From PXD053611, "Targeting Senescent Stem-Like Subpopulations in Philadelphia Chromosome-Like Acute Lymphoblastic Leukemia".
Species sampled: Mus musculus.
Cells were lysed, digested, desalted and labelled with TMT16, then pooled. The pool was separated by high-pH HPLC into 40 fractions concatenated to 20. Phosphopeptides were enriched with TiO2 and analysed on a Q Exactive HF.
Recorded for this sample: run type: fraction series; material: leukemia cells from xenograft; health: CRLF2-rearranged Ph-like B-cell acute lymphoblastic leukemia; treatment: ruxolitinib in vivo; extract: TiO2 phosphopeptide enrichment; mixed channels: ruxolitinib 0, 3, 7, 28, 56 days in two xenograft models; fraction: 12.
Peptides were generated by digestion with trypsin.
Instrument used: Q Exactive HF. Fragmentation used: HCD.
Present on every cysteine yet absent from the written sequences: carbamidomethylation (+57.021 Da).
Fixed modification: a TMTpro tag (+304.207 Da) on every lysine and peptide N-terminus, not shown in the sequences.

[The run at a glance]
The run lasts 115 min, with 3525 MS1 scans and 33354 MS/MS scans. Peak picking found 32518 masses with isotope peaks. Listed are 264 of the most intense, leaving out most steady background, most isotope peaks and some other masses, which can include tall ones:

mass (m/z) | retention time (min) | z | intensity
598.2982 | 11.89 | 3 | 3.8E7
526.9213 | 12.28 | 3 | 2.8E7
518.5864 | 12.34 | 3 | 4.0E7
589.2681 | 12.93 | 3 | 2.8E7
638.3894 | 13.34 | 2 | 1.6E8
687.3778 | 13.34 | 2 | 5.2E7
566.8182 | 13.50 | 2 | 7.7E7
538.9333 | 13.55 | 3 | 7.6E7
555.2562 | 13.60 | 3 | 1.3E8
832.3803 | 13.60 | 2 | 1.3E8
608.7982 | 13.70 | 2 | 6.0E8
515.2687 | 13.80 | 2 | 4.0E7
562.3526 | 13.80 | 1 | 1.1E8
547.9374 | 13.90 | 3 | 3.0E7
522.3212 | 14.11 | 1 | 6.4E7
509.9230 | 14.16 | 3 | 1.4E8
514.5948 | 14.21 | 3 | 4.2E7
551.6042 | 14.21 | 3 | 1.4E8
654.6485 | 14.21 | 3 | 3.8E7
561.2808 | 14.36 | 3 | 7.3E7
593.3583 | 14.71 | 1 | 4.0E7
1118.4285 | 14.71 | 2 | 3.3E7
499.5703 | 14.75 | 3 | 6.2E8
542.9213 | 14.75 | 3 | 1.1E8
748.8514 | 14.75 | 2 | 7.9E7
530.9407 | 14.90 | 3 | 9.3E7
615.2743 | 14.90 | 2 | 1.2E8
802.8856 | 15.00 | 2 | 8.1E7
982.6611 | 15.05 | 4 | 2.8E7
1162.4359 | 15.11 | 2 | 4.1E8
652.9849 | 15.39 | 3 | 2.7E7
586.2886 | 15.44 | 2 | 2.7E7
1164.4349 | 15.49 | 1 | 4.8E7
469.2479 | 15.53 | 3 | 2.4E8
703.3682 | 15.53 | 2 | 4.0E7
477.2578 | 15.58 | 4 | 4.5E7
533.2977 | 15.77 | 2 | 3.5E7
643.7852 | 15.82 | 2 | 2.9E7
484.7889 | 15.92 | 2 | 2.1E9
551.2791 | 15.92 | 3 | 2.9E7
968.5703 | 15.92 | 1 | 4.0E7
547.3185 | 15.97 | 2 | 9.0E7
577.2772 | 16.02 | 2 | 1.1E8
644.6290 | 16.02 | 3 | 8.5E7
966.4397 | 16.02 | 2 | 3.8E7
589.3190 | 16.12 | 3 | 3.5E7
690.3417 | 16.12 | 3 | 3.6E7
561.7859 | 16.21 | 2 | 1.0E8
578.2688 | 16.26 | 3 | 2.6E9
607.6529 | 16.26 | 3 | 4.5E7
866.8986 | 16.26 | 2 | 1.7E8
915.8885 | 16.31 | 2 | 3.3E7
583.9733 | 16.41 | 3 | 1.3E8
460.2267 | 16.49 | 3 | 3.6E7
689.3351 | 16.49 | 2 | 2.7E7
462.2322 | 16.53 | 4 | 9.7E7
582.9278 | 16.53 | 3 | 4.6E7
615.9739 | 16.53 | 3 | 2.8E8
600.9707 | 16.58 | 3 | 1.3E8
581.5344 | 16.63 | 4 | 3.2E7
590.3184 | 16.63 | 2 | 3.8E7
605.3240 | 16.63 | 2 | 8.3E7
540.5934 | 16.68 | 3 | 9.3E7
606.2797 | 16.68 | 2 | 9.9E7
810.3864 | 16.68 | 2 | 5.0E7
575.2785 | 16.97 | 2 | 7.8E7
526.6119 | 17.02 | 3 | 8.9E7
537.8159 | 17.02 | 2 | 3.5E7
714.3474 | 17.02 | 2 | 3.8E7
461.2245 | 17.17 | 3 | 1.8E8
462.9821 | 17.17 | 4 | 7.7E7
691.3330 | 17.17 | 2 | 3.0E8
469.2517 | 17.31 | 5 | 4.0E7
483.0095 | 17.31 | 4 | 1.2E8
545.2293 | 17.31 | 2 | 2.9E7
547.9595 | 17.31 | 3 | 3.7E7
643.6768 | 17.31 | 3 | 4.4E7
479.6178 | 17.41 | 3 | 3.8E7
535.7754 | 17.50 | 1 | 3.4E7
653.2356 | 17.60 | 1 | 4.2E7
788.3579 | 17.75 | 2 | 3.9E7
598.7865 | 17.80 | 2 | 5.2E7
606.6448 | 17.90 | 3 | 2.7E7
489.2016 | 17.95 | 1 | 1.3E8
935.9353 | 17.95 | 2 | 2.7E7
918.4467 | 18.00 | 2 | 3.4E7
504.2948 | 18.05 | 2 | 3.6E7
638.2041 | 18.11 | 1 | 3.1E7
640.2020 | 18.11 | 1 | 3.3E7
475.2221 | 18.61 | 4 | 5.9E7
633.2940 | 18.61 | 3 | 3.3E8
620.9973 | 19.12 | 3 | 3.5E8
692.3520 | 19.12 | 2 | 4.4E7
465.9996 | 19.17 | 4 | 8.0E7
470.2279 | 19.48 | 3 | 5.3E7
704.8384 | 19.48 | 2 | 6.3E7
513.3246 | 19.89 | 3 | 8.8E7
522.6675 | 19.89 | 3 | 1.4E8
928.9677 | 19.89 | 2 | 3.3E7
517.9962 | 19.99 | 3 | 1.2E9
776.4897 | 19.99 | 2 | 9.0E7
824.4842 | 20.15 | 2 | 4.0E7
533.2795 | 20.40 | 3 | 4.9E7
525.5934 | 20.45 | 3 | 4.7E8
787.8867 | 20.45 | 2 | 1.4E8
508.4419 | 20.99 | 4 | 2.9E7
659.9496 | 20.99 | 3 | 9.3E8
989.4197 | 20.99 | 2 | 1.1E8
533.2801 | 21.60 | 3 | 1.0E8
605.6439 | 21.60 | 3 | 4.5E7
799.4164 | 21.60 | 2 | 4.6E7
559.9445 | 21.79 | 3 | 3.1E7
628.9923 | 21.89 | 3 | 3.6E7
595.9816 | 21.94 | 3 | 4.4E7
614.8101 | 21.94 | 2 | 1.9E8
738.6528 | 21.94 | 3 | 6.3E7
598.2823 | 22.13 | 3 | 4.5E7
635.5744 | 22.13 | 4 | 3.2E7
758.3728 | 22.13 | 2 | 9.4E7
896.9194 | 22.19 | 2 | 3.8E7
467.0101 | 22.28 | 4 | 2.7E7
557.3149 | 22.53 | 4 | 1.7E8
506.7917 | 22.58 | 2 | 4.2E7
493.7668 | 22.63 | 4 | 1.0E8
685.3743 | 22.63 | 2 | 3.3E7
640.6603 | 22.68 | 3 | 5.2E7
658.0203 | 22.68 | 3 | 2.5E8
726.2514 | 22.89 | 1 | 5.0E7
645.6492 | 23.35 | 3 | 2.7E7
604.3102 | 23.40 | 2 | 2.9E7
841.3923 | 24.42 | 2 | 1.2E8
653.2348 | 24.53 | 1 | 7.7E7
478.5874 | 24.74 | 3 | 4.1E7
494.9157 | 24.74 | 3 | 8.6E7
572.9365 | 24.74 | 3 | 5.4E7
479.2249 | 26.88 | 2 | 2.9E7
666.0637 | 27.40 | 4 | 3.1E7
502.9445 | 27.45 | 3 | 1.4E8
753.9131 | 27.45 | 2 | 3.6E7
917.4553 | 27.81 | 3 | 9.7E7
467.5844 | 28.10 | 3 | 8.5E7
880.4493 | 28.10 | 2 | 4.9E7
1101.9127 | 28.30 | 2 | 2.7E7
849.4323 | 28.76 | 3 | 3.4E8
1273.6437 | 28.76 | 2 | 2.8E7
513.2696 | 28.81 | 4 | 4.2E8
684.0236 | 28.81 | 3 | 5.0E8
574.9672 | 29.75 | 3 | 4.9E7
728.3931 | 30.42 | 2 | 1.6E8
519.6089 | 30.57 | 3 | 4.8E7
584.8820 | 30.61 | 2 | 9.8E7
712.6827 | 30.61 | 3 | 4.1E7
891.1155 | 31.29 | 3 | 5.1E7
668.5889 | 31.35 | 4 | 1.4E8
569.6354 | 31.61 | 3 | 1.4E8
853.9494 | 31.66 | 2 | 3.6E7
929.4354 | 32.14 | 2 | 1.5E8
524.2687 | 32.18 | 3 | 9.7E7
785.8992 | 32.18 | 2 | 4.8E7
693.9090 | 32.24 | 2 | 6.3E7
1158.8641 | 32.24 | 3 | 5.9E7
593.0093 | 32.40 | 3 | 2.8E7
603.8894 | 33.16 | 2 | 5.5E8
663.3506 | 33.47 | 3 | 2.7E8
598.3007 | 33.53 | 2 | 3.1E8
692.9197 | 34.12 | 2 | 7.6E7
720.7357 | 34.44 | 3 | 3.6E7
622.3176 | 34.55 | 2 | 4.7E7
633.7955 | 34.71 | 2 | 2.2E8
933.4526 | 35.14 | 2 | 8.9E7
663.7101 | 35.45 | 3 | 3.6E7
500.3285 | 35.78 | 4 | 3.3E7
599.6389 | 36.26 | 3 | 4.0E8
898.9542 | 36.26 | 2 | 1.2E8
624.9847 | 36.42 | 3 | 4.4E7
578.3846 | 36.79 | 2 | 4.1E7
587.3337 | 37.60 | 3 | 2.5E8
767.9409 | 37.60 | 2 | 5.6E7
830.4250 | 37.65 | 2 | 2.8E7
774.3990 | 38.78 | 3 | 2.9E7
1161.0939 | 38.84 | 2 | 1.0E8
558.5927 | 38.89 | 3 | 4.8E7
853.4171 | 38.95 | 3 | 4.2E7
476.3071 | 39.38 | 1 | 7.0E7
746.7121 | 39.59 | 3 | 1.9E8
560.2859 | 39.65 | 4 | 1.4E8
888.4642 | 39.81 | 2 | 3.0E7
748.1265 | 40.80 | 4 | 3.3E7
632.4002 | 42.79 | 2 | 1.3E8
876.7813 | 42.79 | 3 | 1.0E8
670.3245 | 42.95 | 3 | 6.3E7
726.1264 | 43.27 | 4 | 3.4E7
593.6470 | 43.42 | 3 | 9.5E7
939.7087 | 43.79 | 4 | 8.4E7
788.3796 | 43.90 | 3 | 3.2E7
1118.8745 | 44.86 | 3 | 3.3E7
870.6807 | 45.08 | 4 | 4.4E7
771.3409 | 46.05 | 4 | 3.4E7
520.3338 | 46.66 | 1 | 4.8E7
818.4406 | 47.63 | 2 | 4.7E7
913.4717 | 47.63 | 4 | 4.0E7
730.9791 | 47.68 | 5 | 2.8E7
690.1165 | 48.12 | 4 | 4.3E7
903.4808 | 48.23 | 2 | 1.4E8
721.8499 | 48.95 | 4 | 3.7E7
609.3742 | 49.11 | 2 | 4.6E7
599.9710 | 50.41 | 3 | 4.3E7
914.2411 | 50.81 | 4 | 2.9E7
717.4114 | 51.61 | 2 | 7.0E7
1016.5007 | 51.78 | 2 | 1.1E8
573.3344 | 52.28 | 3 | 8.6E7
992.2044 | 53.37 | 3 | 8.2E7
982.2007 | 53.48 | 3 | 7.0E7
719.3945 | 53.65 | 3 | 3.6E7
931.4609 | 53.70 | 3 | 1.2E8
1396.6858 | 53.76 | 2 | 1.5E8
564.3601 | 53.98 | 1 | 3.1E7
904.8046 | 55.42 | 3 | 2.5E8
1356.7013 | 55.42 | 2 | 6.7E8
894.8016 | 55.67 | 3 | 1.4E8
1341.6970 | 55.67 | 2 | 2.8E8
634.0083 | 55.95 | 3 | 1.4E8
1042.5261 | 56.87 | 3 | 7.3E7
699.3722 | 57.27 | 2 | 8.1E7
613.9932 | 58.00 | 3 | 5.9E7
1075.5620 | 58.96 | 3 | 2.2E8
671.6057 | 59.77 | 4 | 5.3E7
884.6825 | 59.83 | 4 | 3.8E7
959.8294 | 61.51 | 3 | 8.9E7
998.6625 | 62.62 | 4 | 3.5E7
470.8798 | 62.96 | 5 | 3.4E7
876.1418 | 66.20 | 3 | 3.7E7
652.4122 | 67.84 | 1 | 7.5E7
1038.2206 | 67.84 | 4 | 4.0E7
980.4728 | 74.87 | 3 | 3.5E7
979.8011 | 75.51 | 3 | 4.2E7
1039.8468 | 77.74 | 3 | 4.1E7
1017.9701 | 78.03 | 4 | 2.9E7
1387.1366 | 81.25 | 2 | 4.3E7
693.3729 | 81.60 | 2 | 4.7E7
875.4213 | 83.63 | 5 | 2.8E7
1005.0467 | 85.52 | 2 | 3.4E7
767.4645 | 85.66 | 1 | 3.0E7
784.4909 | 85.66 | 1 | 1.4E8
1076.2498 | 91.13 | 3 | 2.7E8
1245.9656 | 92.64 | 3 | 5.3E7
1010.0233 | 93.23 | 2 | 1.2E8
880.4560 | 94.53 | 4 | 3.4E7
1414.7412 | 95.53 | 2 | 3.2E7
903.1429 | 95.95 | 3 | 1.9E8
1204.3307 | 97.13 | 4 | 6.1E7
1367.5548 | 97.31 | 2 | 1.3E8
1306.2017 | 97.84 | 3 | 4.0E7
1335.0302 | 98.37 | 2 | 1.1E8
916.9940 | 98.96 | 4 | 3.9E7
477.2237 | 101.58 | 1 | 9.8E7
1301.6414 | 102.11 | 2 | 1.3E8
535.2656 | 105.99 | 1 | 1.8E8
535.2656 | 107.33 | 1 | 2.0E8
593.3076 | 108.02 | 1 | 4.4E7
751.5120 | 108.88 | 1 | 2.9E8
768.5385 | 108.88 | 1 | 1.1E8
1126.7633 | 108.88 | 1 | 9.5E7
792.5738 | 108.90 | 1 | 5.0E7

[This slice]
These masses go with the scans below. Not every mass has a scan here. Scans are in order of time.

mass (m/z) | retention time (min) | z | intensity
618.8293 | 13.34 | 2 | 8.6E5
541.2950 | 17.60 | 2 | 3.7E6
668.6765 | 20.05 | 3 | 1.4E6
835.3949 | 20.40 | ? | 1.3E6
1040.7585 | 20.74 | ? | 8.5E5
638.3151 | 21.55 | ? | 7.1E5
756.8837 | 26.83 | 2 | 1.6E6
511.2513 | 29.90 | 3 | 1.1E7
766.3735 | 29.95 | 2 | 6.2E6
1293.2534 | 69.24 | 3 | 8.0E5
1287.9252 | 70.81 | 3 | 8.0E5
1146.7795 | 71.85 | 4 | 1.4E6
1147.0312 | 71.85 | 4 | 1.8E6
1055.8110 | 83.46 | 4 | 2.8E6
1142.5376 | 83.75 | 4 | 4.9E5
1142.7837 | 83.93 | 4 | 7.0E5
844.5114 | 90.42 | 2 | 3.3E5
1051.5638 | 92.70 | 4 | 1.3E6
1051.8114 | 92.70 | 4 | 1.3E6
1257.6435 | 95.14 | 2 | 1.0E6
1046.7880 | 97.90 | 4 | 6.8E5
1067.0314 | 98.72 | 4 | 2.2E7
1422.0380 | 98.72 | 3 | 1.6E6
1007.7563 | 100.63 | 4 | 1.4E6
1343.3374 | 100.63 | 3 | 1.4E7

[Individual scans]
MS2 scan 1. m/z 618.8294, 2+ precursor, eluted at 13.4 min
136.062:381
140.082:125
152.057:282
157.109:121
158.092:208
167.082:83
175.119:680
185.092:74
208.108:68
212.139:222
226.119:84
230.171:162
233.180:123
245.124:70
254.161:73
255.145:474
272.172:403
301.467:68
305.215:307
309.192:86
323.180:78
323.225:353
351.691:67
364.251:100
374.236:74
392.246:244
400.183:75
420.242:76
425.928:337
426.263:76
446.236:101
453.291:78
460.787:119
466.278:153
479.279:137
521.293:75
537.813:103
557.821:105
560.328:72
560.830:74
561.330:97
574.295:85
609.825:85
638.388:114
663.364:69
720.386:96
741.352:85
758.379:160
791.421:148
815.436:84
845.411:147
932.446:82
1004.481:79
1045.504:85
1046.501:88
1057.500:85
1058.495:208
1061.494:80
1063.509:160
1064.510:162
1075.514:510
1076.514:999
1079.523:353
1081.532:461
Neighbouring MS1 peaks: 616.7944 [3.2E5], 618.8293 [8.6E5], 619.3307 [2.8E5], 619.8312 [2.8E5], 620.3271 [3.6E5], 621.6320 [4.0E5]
Leading candidate: SSPSGASSPR - high, 99%
Explained peaks:
mz,ion
157.109,y1-H2O
158.092,y1-NH3
175.119,y1
254.161,y2-H2O
255.145,y2-NH3
272.172,y2
305.215,whole tag
364.251,a1
392.246,b1
400.183,int(PSGAS)
446.236,y4
479.279,b2
574.295,y6
609.825,precursor-H2O²⁺
663.364,b4
720.386,b5
741.352,y8-NH3
758.379,y8
791.421,b6
845.411,y9

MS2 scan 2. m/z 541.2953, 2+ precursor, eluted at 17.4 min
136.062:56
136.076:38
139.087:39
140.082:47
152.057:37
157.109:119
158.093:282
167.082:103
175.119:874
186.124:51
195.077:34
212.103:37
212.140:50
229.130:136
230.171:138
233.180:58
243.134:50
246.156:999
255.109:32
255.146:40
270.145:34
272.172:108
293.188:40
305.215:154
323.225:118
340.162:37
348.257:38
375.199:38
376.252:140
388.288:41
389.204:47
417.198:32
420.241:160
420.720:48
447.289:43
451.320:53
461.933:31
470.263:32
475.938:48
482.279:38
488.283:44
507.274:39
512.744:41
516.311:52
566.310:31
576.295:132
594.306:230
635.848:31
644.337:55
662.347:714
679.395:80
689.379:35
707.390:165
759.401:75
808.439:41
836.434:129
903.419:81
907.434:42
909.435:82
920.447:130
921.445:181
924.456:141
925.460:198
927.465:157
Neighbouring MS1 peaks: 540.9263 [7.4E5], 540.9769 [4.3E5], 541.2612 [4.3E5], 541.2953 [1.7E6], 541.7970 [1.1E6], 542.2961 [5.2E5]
Leading candidate: DSSLEAR - low, 50%; other - low, 50%
Explained peaks:
mz,ion
157.109,y1-H2O
158.093,y1-NH3
175.119,y1
229.130,y2-NH3
243.134,int(LE)
246.156,y2
305.215,whole tag
375.199,y3
417.198,int(SSLE)
420.241,b1
488.283,y4
507.274,b2
566.310,a3
576.295,b3-H2O
594.306,b3
644.337,y6-H2O
662.347,y6
679.395,a4
689.379,b4-H2O
707.390,b4
808.439,a5
836.434,b5

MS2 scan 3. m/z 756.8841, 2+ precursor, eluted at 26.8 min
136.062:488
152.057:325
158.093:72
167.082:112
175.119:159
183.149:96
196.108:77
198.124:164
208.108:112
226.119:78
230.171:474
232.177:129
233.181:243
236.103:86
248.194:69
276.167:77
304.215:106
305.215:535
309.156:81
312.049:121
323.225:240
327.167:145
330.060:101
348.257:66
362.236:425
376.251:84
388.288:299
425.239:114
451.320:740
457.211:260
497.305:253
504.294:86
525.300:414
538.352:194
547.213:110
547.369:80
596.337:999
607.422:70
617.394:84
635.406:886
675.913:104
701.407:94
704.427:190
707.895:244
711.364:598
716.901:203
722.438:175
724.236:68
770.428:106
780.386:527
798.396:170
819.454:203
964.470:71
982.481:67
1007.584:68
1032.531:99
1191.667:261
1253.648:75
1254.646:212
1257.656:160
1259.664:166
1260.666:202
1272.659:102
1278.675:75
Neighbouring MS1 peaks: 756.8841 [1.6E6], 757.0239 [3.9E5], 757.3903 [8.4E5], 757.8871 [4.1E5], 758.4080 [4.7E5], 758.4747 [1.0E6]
Leading candidate: no reliable match

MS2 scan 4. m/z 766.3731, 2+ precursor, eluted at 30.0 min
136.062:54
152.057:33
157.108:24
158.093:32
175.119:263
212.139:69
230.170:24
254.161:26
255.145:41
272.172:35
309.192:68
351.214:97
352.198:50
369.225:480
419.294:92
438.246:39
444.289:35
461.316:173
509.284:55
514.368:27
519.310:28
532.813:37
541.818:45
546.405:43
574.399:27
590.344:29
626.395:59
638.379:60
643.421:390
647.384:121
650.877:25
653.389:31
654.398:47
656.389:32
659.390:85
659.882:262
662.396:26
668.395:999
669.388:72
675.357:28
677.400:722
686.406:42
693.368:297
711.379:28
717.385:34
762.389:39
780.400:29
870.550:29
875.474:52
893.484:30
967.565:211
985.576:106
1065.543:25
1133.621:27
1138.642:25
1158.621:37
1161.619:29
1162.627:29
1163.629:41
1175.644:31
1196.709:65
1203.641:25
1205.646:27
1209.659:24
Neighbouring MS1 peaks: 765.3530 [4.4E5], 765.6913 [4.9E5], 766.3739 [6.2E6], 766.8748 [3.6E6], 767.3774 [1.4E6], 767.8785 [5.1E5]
Leading candidate: RLS[Phospho]PSAS[Phospho]PPR - fairly high, 85%; RLS[Phospho]PS[Phospho]ASPPR - very low, 15%
Explained peaks (best match):
mz,ion
157.108,y1-H2O
158.093,y1-NH3
175.119,y1
254.161,y2-H2O
255.145,y2-NH3
272.172,y2
351.214,y3-H2O
352.198,y3-NH3
369.225,y3
438.246,y4-H3PO4
461.316,b1
509.284,y5-H3PO4
546.405,a2
574.399,b2
643.421,b3-H3PO4
693.368,y7-H3PO4
717.385,precursor-H3PO4²⁺
1065.543,b7-H3PO4

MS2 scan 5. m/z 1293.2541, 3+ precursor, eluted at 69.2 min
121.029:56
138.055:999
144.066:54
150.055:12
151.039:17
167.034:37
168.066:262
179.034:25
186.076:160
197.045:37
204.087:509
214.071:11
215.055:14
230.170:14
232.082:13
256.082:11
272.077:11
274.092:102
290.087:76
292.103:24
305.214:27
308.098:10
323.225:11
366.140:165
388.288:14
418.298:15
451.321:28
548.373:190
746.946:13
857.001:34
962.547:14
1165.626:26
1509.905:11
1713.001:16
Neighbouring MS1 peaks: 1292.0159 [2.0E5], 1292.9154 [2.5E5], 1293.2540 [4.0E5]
Leading candidate: LNLTTDPK, glycosylated (about 2368 Da of glycan, composition uncertain) - fairly high, 90%
Explained peaks:
mz,ion
138.055,ox HexNAc fragment
144.066,ox HexNAc fragment
168.066,ox HexNAc-2H2O
186.076,ox HexNAc-H2O
204.087,ox HexNAc
274.092,ox NeuAc-H2O
292.103,ox NeuAc
305.214,whole tag
366.140,ox HexHexNAc
418.298,b1
451.321,y1
548.373,y2
857.001,Y1²⁺
962.547,b6
1509.905,Y0
1713.001,Y1

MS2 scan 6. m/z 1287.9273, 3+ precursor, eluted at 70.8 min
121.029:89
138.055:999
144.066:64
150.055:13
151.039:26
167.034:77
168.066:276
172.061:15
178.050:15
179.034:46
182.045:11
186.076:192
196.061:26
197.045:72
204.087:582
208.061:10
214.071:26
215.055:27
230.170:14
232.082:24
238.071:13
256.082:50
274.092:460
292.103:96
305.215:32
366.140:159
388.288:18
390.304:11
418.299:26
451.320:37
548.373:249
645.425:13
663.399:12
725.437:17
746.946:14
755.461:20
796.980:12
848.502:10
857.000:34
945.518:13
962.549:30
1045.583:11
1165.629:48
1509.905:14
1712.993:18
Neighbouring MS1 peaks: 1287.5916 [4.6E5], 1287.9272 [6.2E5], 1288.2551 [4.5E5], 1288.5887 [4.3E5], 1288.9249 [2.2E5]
Leading candidate: LNLTTDPK, glycosylated (about 2352 Da of glycan, composition uncertain) - fairly high, 90%
Explained peaks:
mz,ion
138.055,ox HexNAc fragment
144.066,ox HexNAc fragment
168.066,ox HexNAc-2H2O
186.076,ox HexNAc-H2O
204.087,ox HexNAc
274.092,ox NeuAc-H2O
292.103,ox NeuAc
305.215,whole tag
366.140,ox HexHexNAc
390.304,a1
418.299,b1
451.320,y1
548.373,y2
645.425,b3
663.399,y3
755.461,Y0²⁺
857.000,Y1²⁺
945.518,b6-NH3
962.549,b6
1509.905,Y0
1712.993,Y1

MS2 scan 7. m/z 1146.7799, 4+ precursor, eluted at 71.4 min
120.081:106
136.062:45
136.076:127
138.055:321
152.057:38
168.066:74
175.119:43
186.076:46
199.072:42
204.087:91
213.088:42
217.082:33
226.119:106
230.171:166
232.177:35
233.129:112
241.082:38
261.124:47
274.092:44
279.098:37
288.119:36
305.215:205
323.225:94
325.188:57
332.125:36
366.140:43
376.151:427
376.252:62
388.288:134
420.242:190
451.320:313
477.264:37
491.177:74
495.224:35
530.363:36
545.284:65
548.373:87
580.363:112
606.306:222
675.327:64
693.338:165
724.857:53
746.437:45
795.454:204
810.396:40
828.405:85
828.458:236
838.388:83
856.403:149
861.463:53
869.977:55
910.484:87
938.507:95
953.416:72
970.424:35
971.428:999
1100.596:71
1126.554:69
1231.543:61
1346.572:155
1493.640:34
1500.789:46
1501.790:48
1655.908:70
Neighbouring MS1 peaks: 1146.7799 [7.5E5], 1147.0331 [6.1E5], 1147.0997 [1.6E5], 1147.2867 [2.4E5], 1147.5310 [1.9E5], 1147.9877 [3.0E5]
Leading candidate: DGESYDPYDFSEAETQM[Oxidation]PQVHT[Phospho]PKTDDSQEK with an M+1 precursor - high, 99%
Explained peaks:
mz,ion
120.081,Imm-F
136.076,Imm-Y
199.072,int(ES-H2O)
213.088,int(DP)
217.082,int(ES)
226.119,int(PQ)
233.129,int(PY-CO)
261.124,int(PY)
279.098,int(YD)
288.119,int(SEA)
305.215,whole tag
325.188,int(PQV)
376.151,int(YDP)
420.242,b1
451.320,y1
477.264,b2
491.177,int(DPYD)
530.363,int(PK)
580.363,y2
606.306,b3
675.327,b4-H2O
693.338,b4
746.437,int(PKTD)
795.454,y4
828.405,a5
828.458,y9²⁺
838.388,b5-H2O
856.403,b5
861.463,int(PKTDD)
869.977,y10-H3PO4²⁺
910.484,y5
938.507,y11-H3PO4²⁺
953.416,b6-H2O
971.428,b6
1100.596,y14-H3PO4²⁺
1126.554,y7
1231.543,b8
1346.572,b9
1493.640,b10
1655.908,y9

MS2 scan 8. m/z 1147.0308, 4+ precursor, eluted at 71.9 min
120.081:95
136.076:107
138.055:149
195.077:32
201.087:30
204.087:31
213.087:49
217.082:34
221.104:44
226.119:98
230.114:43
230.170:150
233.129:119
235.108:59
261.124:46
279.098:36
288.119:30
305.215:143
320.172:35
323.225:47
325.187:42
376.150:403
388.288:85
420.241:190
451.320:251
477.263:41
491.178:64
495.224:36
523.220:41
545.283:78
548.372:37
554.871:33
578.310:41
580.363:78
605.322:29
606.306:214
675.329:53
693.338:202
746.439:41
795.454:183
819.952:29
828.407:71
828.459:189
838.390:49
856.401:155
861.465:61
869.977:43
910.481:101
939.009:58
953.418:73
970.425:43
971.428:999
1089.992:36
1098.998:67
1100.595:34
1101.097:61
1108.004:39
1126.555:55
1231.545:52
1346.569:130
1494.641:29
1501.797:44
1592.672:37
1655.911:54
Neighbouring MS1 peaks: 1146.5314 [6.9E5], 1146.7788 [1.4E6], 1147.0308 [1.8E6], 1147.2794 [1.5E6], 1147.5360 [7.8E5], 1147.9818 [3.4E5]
Leading candidate: DGESYDPYDFSEAETQM[Oxidation]PQVHT[Phospho]PKTDDSQEK with an M+2 precursor - fairly high, 90%
Explained peaks:
mz,ion
120.081,Imm-F
136.076,Imm-Y
201.087,int(EA)
213.087,int(DP)
217.082,int(ES)
226.119,int(PQ)
230.114,int(TQ)
233.129,int(PY-CO)
235.108,int(FS)
261.124,int(PY)
279.098,int(YD)
288.119,int(SEA)
305.215,whole tag
325.187,int(PQV)
376.150,int(YDP)
420.241,b1
451.320,y1
477.263,b2
491.178,int(DPYD)
523.220,int(PYDF)
578.310,a3
580.363,y2
606.306,b3
675.329,b4-H2O
693.338,b4
746.439,int(PKTD)
795.454,y4
819.952,y9-NH3²⁺
828.407,a5
828.459,y9²⁺
838.390,b5-H2O
856.401,b5
861.465,int(PKTDD)
869.977,y10-H3PO4²⁺
910.481,y5
953.418,b6-H2O
971.428,b6
1100.595,y14-H3PO4²⁺
1101.097,y14-H3PO4²⁺ 13C
1126.555,y7
1231.545,b8
1346.569,b9
1655.911,y9

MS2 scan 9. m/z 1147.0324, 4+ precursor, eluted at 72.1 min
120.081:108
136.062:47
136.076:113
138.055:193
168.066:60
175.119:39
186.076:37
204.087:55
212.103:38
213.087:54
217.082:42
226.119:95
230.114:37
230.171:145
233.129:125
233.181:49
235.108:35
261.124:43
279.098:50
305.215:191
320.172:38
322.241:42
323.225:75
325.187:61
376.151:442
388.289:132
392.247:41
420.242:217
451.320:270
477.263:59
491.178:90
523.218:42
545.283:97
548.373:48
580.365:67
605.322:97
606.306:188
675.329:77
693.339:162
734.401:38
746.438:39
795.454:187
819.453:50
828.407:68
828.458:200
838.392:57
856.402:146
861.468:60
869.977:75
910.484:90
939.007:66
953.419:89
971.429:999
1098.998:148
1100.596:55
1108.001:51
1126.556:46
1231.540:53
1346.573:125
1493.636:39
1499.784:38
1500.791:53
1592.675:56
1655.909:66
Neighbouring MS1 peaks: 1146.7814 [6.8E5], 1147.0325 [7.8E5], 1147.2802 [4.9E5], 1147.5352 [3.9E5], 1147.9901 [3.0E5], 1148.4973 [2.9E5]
Leading candidate: DGESYDPYDFSEAETQM[Oxidation]PQVHT[Phospho]PKTDDSQEK with an M+2 precursor - high, 98%
Explained peaks:
mz,ion
120.081,Imm-F
136.076,Imm-Y
212.103,int(TQ-H2O)
213.087,int(DP)
217.082,int(ES)
226.119,int(PQ)
230.114,int(TQ)
233.129,int(PY-CO)
235.108,int(FS)
261.124,int(PY)
279.098,int(YD)
305.215,whole tag
325.187,int(PQV)
376.151,int(YDP)
392.247,a1
420.242,b1
451.320,y1
477.263,b2
491.178,int(DPYD)
523.218,int(PYDF)
580.365,y2
606.306,b3
675.329,b4-H2O
693.339,b4
746.438,int(PKTD)
795.454,y4
819.453,y9-H2O²⁺
828.407,a5
828.458,y9²⁺
838.392,b5-H2O
856.402,b5
861.468,int(PKTDD)
869.977,y10-H3PO4²⁺
910.484,y5
953.419,b6-H2O
971.429,b6
1100.596,y14-H3PO4²⁺
1126.556,y7
1231.540,b8
1346.573,b9
1493.636,b10
1655.909,y9

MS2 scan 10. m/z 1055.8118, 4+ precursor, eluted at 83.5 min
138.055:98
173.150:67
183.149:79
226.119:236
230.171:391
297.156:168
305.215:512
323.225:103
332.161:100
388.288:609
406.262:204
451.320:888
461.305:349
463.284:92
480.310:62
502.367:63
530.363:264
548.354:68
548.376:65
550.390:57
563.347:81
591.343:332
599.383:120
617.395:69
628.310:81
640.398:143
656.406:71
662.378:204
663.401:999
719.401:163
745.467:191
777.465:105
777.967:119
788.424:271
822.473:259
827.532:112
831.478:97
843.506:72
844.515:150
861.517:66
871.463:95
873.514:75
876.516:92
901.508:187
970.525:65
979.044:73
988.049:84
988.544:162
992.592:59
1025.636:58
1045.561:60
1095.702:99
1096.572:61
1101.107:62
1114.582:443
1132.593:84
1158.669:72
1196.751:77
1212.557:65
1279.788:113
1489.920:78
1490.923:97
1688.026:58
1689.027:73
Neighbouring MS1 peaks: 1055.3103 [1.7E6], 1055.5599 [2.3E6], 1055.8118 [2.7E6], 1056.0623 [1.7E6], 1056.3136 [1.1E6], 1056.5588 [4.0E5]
Leading candidate: TGQAGS[Phospho]LSGSPKPFS[Phospho]PQAPTPIM[Oxidation]TKPDK with an M+2 precursor - low, 55%; TGQAGS[Phospho]LSGS[Phospho]PKPFSPQAPTPIM[Oxidation]TKPDK with an M+2 precursor - very low, 15%; TGQAGSLS[Phospho]GSPKPFS[Phospho]PQAPTPIM[Oxidation]TKPDK with an M+2 precursor - very low, 10%; TGQAGSLSGS[Phospho]PKPFS[Phospho]PQAPTPIM[Oxidation]TKPDK with an M+2 precursor - very low, 5%
Explained peaks (best match):
mz,ion
226.119,int(PQ)
297.156,int(PQA)
305.215,whole tag
406.262,b1
451.320,y1
463.284,b2
502.367,int(PK-CO)
530.363,int(PK)
548.354,y4²⁺
563.347,a3
591.343,b3
599.383,int(SPK-H2O)
617.395,int(SPK)
662.378,b4
663.401,y3
719.401,b5
745.467,y8-CH4SO²⁺
777.465,y8²⁺
777.967,y8²⁺ 13C
788.424,b6-H3PO4
831.478,b12-H3PO4²⁺
844.515,y10-CH4SO²⁺
871.463,b12-H2O²⁺
876.516,y10²⁺
901.508,b7-H3PO4
988.544,b8-H3PO4
1045.561,b9-H3PO4
1095.702,y4
1132.593,b10-H3PO4
1196.751,y5
1212.557,b10-H2O
1279.788,y6-CH4SO
1489.920,y8-CH4SO
1490.923,y8-CH4SO 13C
1688.026,y10-CH4SO
1689.027,y10-CH4SO 13C

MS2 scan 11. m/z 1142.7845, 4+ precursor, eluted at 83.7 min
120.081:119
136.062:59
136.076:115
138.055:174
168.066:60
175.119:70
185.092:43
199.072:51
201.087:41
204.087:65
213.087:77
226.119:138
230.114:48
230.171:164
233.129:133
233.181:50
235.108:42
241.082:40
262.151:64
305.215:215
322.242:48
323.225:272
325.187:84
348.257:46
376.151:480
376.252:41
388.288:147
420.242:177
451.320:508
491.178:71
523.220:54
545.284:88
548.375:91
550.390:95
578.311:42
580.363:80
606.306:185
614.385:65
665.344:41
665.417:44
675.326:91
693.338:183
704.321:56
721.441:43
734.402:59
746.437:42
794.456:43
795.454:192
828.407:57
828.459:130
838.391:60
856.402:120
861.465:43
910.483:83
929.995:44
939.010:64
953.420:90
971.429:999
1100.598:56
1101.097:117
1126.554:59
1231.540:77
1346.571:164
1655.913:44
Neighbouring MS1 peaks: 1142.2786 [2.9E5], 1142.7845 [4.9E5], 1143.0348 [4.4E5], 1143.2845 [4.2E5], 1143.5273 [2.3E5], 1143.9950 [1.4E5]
Leading candidate: DGESYDPYDFSEAETQMPQVHT[Phospho]PKTDDSQEK with an M+1 precursor - medium, 80%; DGESYDPYDFS[Phospho]EAETQMPQVHTPKTDDSQEK with an M+1 precursor - very low, 5%; other - very low, 15%
Explained peaks (best match):
mz,ion
120.081,Imm-F
136.076,Imm-Y
185.092,int(DP-CO)
201.087,int(EA)
213.087,int(DP)
226.119,int(PQ)
230.114,int(TQ)
235.108,int(FS)
305.215,whole tag
325.187,int(PQV)
376.151,int(YDP)
420.242,b1
451.320,y1
491.178,int(DPYD)
523.220,int(PYDF)
578.311,a3
580.363,y2
606.306,b3
665.344,a4
675.326,b4-H2O
693.338,b4
746.437,int(PKTD)
795.454,y4
828.407,a5
828.459,y9²⁺
838.391,b5-H2O
856.402,b5
861.465,int(PKTDD)
910.483,y5
953.420,b6-H2O
971.429,b6
1100.598,y14-H3PO4²⁺
1101.097,y14-H3PO4²⁺ 13C
1126.554,y7
1231.540,b8
1346.571,b9
1655.913,y9

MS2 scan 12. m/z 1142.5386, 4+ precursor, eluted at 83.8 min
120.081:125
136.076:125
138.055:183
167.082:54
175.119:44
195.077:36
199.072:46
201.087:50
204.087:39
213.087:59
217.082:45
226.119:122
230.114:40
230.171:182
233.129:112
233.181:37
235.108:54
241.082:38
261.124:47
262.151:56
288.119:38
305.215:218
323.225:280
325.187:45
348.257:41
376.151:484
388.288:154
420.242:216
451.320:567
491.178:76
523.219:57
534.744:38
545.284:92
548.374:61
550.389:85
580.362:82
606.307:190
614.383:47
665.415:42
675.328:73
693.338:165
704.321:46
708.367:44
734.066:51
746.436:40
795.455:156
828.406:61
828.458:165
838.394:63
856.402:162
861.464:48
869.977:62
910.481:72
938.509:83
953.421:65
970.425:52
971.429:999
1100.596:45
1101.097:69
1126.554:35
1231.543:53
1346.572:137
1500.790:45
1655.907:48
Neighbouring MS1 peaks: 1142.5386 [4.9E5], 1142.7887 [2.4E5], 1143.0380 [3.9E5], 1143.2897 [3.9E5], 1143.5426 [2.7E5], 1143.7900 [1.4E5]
Leading candidate: DGESYDPYDFSEAETQMPQVHT[Phospho]PKTDDSQEK - fairly high, 90%
Explained peaks:
mz,ion
120.081,Imm-F
136.076,Imm-Y
199.072,int(ES-H2O)
201.087,int(EA)
213.087,int(DP)
217.082,int(ES)
226.119,int(PQ)
230.114,int(TQ)
233.129,int(PY-CO)
235.108,int(FS)
261.124,int(PY)
288.119,int(SEA)
305.215,whole tag
325.187,int(PQV)
376.151,int(YDP)
420.242,b1
451.320,y1
491.178,int(DPYD)
523.219,int(PYDF)
580.362,y2
606.307,b3
675.328,b4-H2O
693.338,b4
746.436,int(PKTD)
795.455,y4
828.406,a5
828.458,y9²⁺
838.394,b5-H2O
856.402,b5
861.464,int(PKTDD)
869.977,y10-H3PO4²⁺
910.481,y5
938.509,y11-H3PO4²⁺
953.421,b6-H2O
971.429,b6
1100.596,y14-H3PO4²⁺
1101.097,y14-H3PO4²⁺ 13C
1126.554,y7
1231.543,b8
1346.572,b9
1655.907,y9

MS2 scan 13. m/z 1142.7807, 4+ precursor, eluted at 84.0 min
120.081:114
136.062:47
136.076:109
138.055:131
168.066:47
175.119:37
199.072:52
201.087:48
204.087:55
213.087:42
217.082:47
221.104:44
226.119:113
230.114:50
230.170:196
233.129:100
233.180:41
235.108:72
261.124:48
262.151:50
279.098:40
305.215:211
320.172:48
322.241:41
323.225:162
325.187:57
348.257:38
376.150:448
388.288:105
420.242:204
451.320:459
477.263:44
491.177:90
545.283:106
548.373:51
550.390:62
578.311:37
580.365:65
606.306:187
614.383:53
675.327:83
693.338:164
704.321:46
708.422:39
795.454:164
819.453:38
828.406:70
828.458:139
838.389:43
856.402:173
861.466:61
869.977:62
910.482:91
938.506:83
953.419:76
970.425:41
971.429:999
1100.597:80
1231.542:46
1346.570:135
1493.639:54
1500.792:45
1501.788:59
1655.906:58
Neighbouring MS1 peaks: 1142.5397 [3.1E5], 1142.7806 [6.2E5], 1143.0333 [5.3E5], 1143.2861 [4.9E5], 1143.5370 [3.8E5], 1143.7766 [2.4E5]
Leading candidate: DGESYDPYDFSEAETQMPQVHT[Phospho]PKTDDSQEK with an M+1 precursor - fairly high, 95%
Explained peaks:
mz,ion
120.081,Imm-F
136.076,Imm-Y
199.072,int(ES-H2O)
201.087,int(EA)
213.087,int(DP)
217.082,int(ES)
226.119,int(PQ)
230.114,int(TQ)
233.129,int(PY-CO)
235.108,int(FS)
261.124,int(PY)
279.098,int(YD)
305.215,whole tag
325.187,int(PQV)
376.150,int(YDP)
420.242,b1
451.320,y1
477.263,b2
491.177,int(DPYD)
578.311,a3
580.365,y2
606.306,b3
675.327,b4-H2O
693.338,b4
708.422,y3
795.454,y4
819.453,y9-H2O²⁺
828.406,a5
828.458,y9²⁺
838.389,b5-H2O
856.402,b5
861.466,int(PKTDD)
869.977,y10-H3PO4²⁺
910.482,y5
938.506,y11-H3PO4²⁺
953.419,b6-H2O
971.429,b6
1100.597,y14-H3PO4²⁺
1231.542,b8
1346.570,b9
1493.639,b10
1655.906,y9

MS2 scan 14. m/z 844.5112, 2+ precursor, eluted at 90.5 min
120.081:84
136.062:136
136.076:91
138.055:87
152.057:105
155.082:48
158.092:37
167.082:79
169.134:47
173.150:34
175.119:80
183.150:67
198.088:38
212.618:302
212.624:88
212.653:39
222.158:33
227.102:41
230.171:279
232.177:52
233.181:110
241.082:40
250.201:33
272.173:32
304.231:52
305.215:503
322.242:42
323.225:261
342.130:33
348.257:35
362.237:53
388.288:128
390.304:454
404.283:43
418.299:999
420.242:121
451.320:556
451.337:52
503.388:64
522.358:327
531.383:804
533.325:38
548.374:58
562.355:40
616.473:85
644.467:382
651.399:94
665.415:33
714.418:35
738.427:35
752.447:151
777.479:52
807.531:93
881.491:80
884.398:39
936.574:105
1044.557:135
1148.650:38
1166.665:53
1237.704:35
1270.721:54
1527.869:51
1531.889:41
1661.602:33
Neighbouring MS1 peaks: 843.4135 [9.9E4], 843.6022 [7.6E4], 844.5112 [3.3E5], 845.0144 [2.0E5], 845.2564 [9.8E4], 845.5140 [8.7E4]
Leading candidate: LLIYETEAK - high, 99%
Explained peaks:
mz,ion
136.076,Imm-Y
305.215,whole tag
390.304,a1
418.299,b1
451.320,y1
503.388,a2
522.358,y2
531.383,b2
616.473,a3
644.467,b3
651.399,y3
752.447,y4
807.531,b4
881.491,y5
936.574,b5
1044.557,y6
1148.650,b7-H2O
1166.665,b7
1237.704,b8
1270.721,y8

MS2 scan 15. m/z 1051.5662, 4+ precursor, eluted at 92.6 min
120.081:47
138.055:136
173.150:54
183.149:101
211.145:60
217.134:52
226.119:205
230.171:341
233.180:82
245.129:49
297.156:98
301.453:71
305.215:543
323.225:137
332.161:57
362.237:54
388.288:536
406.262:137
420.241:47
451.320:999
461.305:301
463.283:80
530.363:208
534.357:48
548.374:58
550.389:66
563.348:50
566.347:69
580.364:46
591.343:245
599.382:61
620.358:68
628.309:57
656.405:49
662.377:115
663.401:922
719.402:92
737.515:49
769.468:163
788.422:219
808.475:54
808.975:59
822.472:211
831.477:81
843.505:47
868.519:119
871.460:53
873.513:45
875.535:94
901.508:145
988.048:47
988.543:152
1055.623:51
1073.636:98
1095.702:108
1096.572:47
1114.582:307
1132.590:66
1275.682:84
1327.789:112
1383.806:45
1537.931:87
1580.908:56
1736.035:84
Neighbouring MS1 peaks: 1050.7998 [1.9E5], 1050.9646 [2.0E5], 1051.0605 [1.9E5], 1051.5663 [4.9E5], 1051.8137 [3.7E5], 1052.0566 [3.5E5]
Leading candidate: TGQAGS[Phospho]LSGSPKPFS[Phospho]PQAPTPIMTKPDK with an M+1 precursor - low, 55%; TGQAGSLSGS[Phospho]PKPFS[Phospho]PQAPTPIMTKPDK with an M+1 precursor - very low, 30%; TGQAGS[Phospho]LSGS[Phospho]PKPFSPQAPTPIMTKPDK with an M+1 precursor - very low, 5%; TGQAGSLS[Phospho]GSPKPFS[Phospho]PQAPTPIMTKPDK with an M+1 precursor - very low, 5%
Explained peaks (best match):
mz,ion
120.081,Imm-F
183.149,int(PI-CO)
211.145,int(PI)
217.134,int(PF-CO)
226.119,int(PQ)
245.129,int(PF)
297.156,int(PQA)
305.215,whole tag
406.262,b1
451.320,y1
463.283,b2
530.363,int(PK)
534.357,int(TK)
563.348,a3
566.347,y2
591.343,b3
662.377,b4
663.401,y3
719.402,b5
769.468,y8²⁺
788.422,b6-H3PO4
831.477,b12-H3PO4²⁺
868.519,y10²⁺
871.460,b12-H2O²⁺
875.535,int(PIMTK)
901.508,b7-H3PO4
988.543,b8-H3PO4
1095.702,y4
1132.590,b10-H3PO4
1327.789,y6
1537.931,y8
1736.035,y10

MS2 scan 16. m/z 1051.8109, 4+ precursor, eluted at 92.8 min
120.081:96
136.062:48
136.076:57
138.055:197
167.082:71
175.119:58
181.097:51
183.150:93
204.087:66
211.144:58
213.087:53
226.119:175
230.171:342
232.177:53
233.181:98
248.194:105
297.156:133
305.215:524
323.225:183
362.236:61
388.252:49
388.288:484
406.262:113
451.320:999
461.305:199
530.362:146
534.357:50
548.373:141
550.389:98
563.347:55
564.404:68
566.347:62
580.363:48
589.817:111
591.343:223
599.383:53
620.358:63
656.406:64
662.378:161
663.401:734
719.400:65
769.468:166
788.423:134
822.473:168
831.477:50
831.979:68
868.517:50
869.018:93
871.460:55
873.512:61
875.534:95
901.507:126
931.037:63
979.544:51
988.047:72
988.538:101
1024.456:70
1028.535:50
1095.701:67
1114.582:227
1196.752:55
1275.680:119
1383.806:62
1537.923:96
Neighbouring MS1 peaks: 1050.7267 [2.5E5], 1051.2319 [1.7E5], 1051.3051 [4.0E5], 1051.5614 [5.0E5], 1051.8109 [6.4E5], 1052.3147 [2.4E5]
Leading candidate: TGQAGS[Phospho]LSGS[Phospho]PKPFSPQAPTPIMTKPDK with an M+2 precursor - low, 40%; TGQAGS[Phospho]LSGSPKPFS[Phospho]PQAPTPIMTKPDK with an M+2 precursor - very low, 30%; TGQAGSLSGS[Phospho]PKPFS[Phospho]PQAPTPIMTKPDK with an M+2 precursor - very low, 15%; TGQAGSLS[Phospho]GS[Phospho]PKPFSPQAPTPIMTKPDK with an M+2 precursor - very low, 5%
Explained peaks (best match):
mz,ion
120.081,Imm-F
297.156,int(PQA)
305.215,whole tag
406.262,b1
451.320,y1
563.347,a3
566.347,y2
591.343,b3
662.378,b4
663.401,y3
719.400,b5
769.468,y8²⁺
788.423,b6-H3PO4
868.517,y10²⁺
869.018,y10²⁺ 13C
871.460,b12-H3PO4²⁺
875.534,int(PIMTK)
901.507,b7-H3PO4
988.538,b8-H3PO4
1095.701,y4
1196.752,y5
1537.923,y8

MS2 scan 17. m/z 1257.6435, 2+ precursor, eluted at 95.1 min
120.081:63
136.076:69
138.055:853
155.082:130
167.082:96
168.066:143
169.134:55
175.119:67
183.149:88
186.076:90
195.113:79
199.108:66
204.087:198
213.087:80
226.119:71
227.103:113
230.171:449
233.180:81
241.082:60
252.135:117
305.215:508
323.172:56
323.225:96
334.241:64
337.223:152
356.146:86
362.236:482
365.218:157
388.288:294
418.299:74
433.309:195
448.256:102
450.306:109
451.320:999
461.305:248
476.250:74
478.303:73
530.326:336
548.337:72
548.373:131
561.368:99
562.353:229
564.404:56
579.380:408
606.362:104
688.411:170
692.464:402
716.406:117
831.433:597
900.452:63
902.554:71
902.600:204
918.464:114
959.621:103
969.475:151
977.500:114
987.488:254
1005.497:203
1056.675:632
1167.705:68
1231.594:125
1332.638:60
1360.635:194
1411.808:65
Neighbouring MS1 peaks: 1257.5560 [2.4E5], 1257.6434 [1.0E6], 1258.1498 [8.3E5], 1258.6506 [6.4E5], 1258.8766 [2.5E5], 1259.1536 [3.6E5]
Leading candidate: GVS[Phospho]WDSSPEEPGPLLQK - medium, 80%; GVSWDSS[Phospho]PEEPGPLLQK - very low, 10%; GVSWDS[Phospho]SPEEPGPLLQK - very low, 10%
Explained peaks (best match):
mz,ion
155.082,int(PG)
199.108,int(PE-CO)
227.103,int(PE)
252.135,int(PGP)
305.215,whole tag
334.241,a1
356.146,int(PEE)
362.236,b1
365.218,int(PGPL)
433.309,a2
451.320,y1
461.305,b2
478.303,int(PGPLL)
530.326,b3-H3PO4
561.368,y2-H2O
562.353,y2-NH3
579.380,y2
606.362,int(PGPLLQ)
692.464,y3
716.406,b4-H3PO4
831.433,b5-H3PO4
902.600,y5
918.464,b6-H3PO4
959.621,y6
1005.497,b7-H3PO4
1056.675,y7
1167.705,y8-H2O
1231.594,b9-H3PO4
1360.635,b10-H3PO4
1411.808,y10

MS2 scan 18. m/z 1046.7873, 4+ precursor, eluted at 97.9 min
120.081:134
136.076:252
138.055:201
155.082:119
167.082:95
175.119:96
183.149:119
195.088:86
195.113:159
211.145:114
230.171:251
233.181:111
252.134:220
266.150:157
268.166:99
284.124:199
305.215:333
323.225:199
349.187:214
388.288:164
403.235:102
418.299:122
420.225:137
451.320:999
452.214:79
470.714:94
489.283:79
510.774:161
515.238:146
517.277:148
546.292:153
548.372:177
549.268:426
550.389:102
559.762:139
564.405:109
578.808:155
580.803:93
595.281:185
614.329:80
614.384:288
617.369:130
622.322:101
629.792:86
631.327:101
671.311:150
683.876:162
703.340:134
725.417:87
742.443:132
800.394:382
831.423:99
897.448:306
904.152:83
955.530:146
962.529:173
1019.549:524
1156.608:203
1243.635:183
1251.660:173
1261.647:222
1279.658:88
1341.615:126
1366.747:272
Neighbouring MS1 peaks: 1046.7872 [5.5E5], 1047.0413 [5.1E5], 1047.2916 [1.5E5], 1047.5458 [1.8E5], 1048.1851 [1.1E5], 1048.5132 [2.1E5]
Leading candidate: RSSSSS[Phospho]AAASTPPPGPPAPADPLGYLPLHGGYQYK with an M+1 precursor - very low, 25%; RSS[Phospho]SSSAAASTPPPGPPAPADPLGYLPLHGGYQYK with an M+1 precursor - very low, 20%; RSSSS[Phospho]SAAASTPPPGPPAPADPLGYLPLHGGYQYK with an M+1 precursor - very low, 20%; RS[Phospho]SSSSAAASTPPPGPPAPADPLGYLPLHGGYQYK with an M+1 precursor - very low, 15%; other - very low, 20%
Explained peaks (best match):
mz,ion
136.076,Imm-Y
252.134,int(PPG)
266.150,int(PPA)
268.166,int(PLG)
284.124,int(PAD)
305.215,whole tag
349.187,int(PPPG)
420.225,int(PGPPA)
451.320,y1
452.214,int(PAPAD)
510.774,b8-H3PO4²⁺
515.238,b7-H2O²⁺
517.277,int(PPGPPA)
546.292,b9-H3PO4²⁺
549.268,int(PPAPAD)
559.762,b8²⁺
578.808,y7²⁺
595.281,b9²⁺
614.384,y2
617.369,b3-H2O
629.792,b10-H2O²⁺
683.876,y9²⁺
725.417,y3-NH3
742.443,y3
955.530,y14²⁺
962.529,y5
1019.549,y6
1156.608,y7
1279.658,b11-H3PO4
1366.747,y9

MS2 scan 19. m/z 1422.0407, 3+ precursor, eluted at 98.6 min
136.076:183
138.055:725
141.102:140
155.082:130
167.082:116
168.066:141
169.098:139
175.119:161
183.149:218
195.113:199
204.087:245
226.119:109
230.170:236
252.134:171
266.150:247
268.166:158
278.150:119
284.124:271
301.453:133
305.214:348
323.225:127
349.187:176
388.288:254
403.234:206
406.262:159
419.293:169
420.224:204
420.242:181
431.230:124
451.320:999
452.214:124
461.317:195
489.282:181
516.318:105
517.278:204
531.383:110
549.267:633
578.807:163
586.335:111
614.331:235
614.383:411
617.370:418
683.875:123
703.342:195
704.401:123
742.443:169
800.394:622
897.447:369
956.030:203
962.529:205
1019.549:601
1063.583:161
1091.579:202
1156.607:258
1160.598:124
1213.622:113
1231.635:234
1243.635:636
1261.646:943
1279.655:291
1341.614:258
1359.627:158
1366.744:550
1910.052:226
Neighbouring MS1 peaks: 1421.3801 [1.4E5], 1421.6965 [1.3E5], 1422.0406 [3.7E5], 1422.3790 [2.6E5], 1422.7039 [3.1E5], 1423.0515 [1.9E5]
Leading candidate: RSS[Phospho]SSSAAAST[Phospho]PPPGPPAPADPLGYLPLHGGYQYK with an M+1 precursor - very low, 25%; RSSS[Phospho]SSAAAST[Phospho]PPPGPPAPADPLGYLPLHGGYQYK with an M+1 precursor - very low, 15%; RS[Phospho]SSSSAAAST[Phospho]PPPGPPAPADPLGYLPLHGGYQYK with an M+1 precursor - very low, 10%; RSSSSS[Phospho]AAAST[Phospho]PPPGPPAPADPLGYLPLHGGYQYK with an M+1 precursor - very low, 10%; other - low, 40%
Explained peaks (best match):
mz,ion
136.076,Imm-Y
252.134,int(PPG)
266.150,int(PPA)
268.166,int(PLG)
284.124,int(PAD)
305.214,whole tag
349.187,int(PPPG)
420.224,int(PGPPA)
431.230,int(PLGY)
451.320,y1
452.214,int(PAPAD)
461.317,b1
517.278,int(PPGPPA)
549.267,int(PPAPAD)
578.807,y7²⁺
614.383,y2
617.370,b3-H3PO4
683.875,y9²⁺
704.401,b4-H3PO4
742.443,y3
962.529,y5
1019.549,y6
1091.579,b9-H3PO4
1156.607,y7
1359.627,b11-H3PO4
1366.744,y9
1910.052,y14

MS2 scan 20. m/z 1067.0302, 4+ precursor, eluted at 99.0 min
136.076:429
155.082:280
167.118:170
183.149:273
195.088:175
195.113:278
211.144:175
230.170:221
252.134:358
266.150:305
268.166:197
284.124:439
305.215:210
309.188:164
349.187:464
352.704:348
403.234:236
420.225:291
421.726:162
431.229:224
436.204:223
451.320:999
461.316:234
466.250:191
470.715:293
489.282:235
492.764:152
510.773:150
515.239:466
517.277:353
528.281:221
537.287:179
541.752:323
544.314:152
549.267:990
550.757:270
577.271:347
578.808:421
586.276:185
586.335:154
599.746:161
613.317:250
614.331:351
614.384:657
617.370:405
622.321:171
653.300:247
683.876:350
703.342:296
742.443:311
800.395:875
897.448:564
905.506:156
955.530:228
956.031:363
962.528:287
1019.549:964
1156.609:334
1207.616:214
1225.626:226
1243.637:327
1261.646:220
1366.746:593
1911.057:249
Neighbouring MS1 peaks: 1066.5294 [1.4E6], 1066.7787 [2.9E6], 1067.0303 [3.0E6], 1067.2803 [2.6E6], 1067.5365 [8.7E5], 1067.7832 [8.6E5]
Leading candidate: RSS[Phospho]SS[Phospho]SAAASTPPPGPPAPADPLGYLPLHGGYQYK with an M+2 precursor - low, 40%; RS[Phospho]SSS[Phospho]SAAASTPPPGPPAPADPLGYLPLHGGYQYK with an M+2 precursor - very low, 30%; RSS[Phospho]SSS[Phospho]AAASTPPPGPPAPADPLGYLPLHGGYQYK with an M+2 precursor - very low, 5%; other - very low, 25%
Explained peaks (best match):
mz,ion
136.076,Imm-Y
252.134,int(PPG)
266.150,int(PPA)
268.166,int(PLG)
284.124,int(PAD)
305.215,whole tag
309.188,b3-H3PO4²⁺
349.187,int(PPPG)
352.704,b4-H3PO4²⁺
420.225,int(PGPPA)
431.229,int(PLGY)
436.204,b5-H3PO4²⁺
451.320,y1
461.316,b1
515.239,b7-H3PO4²⁺
517.277,int(PPGPPA)
544.314,int(PLGYL)
549.267,int(PPAPAD)
550.757,b8-H3PO4²⁺
578.808,y7²⁺
586.276,b9-H3PO4²⁺
599.746,b8²⁺
614.384,y2
617.370,b3-H3PO4
683.876,y9²⁺
742.443,y3
905.506,y4
955.530,y14²⁺
956.031,y14²⁺ 13C
962.528,y5
1019.549,y6
1156.609,y7
1366.746,y9

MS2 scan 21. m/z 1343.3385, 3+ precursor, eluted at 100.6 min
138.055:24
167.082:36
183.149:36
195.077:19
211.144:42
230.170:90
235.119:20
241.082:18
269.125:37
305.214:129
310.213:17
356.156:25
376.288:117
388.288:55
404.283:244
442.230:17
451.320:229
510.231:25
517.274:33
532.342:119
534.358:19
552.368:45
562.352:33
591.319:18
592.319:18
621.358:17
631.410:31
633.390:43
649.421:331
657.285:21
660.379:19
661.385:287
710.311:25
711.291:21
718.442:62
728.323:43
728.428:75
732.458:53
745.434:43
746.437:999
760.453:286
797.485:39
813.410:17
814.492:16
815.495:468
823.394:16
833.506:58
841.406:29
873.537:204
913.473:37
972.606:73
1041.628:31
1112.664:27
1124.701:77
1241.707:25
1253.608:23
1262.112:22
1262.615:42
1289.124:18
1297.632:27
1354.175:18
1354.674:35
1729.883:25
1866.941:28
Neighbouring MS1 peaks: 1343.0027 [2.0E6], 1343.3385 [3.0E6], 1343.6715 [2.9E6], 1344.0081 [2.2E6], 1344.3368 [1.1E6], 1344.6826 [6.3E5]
Leading candidate: VQEVLVS[Phospho]AEEETEHPGNSATEALPLVPS[Phospho]PTK with an M+1 precursor - fairly high, 95%
Explained peaks:
mz,ion
183.149,int(LP-CO)
211.144,int(LP)
235.119,int(HP)
269.125,int(PGN)
305.214,whole tag
310.213,int(PLV)
356.156,int(PGNS)
376.288,a1
404.283,b1
451.320,y1
532.342,b2
534.358,y2-H2O
552.368,y2
631.410,y3-H2O
633.390,a3
649.421,y3
661.385,b3
718.442,y4-H3PO4
732.458,a4
760.453,b4
815.495,y5-H3PO4
873.537,b5
913.473,y5
972.606,b6
1041.628,b7-H3PO4
1112.664,b8-H3PO4
1124.701,y8-H3PO4
1241.707,b9-H3PO4
1262.112,b21-H3PO4²⁺
1262.615,b21-H3PO4²⁺ 13C
1297.632,b22-H3PO4²⁺
1354.175,b23-H3PO4²⁺
1354.674,b23-H3PO4²⁺ 13C
1729.883,b13-H3PO4
1866.941,b14-H3PO4

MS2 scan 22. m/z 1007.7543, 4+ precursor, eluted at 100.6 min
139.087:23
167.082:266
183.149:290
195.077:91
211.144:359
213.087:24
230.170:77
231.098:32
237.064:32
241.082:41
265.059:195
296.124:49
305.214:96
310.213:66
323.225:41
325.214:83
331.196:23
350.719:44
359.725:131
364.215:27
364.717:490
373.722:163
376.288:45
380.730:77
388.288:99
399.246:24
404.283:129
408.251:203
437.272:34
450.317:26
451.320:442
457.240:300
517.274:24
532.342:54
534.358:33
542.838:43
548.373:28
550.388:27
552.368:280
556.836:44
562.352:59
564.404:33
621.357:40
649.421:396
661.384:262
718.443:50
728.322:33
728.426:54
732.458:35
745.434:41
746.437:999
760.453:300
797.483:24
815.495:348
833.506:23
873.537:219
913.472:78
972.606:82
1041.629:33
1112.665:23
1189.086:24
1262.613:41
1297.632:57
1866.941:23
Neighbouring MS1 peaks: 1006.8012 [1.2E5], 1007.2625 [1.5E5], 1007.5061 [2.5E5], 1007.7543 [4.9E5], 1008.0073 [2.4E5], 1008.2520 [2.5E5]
Leading candidate: VQEVLVS[Phospho]AEEETEHPGNSATEALPLVPS[Phospho]PTK with an M+1 precursor - fairly high, 95%
Explained peaks:
mz,ion
183.149,int(LP-CO)
211.144,int(LP)
213.087,int(ET-H2O)
231.098,int(ET)
237.064,int(PS[Phospho]-CO)
265.059,int(PS[Phospho])
305.214,whole tag
310.213,int(PLV)
325.214,y3²⁺
359.725,y4-H3PO4²⁺
376.288,a1
404.283,b1
408.251,y5-H3PO4²⁺
451.320,y1
457.240,y5²⁺
532.342,b2
534.358,y2-H2O
552.368,y2
649.421,y3
661.384,b3
718.443,y4-H3PO4
732.458,a4
760.453,b4
815.495,y5-H3PO4
873.537,b5
913.472,y5
972.606,b6
1041.629,b7-H3PO4
1112.665,b8-H3PO4
1297.632,b22-H3PO4²⁺
1866.941,b14-H3PO4

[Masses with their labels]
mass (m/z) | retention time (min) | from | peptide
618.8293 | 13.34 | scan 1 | SSPSGASSPR
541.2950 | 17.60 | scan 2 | DSSLEAR (uncertain)
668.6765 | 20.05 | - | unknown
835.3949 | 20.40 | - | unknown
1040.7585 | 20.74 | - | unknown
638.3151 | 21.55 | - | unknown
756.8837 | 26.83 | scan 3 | unknown
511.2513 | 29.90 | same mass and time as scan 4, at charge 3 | RLS[Phospho]PSAS[Phospho]PPR (site uncertain)
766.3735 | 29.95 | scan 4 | RLS[Phospho]PSAS[Phospho]PPR (site uncertain)
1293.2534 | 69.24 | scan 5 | LNLTTDPK with an N-glycan of about 2368 Da, composition not settled
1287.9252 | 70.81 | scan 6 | LNLTTDPK, glycosylated (about 2352 Da of glycan, composition uncertain)
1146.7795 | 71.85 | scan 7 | DGESYDPYDFSEAETQM[Oxidation]PQVHT[Phospho]PKTDDSQEK with an M+1 precursor
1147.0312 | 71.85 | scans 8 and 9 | DGESYDPYDFSEAETQM[Oxidation]PQVHT[Phospho]PKTDDSQEK with an M+2 precursor
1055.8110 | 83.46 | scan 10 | TGQAGS[Phospho]LSGSPKPFS[Phospho]PQAPTPIM[Oxidation]TKPDK with an M+2 precursor (site uncertain)
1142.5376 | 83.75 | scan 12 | DGESYDPYDFSEAETQMPQVHT[Phospho]PKTDDSQEK
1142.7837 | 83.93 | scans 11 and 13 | DGESYDPYDFSEAETQMPQVHT[Phospho]PKTDDSQEK with an M+1 precursor
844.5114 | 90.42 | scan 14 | LLIYETEAK
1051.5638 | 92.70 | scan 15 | TGQAGS[Phospho]LSGSPKPFS[Phospho]PQAPTPIMTKPDK with an M+1 precursor (site uncertain)
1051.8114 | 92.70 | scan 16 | TGQAGS[Phospho]LSGS[Phospho]PKPFSPQAPTPIMTKPDK with an M+2 precursor (site uncertain)
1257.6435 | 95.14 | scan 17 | GVS[Phospho]WDSSPEEPGPLLQK (site uncertain)
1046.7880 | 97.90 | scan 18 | RSSSSS[Phospho]AAASTPPPGPPAPADPLGYLPLHGGYQYK with an M+1 precursor (only a guess)
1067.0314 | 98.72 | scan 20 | RSS[Phospho]SS[Phospho]SAAASTPPPGPPAPADPLGYLPLHGGYQYK with an M+2 precursor (only a guess)
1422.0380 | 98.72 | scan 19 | RSS[Phospho]SSSAAAST[Phospho]PPPGPPAPADPLGYLPLHGGYQYK with an M+1 precursor (only a guess)
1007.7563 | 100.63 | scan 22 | VQEVLVS[Phospho]AEEETEHPGNSATEALPLVPS[Phospho]PTK with an M+1 precursor
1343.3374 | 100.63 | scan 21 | VQEVLVS[Phospho]AEEETEHPGNSATEALPLVPS[Phospho]PTK with an M+1 precursor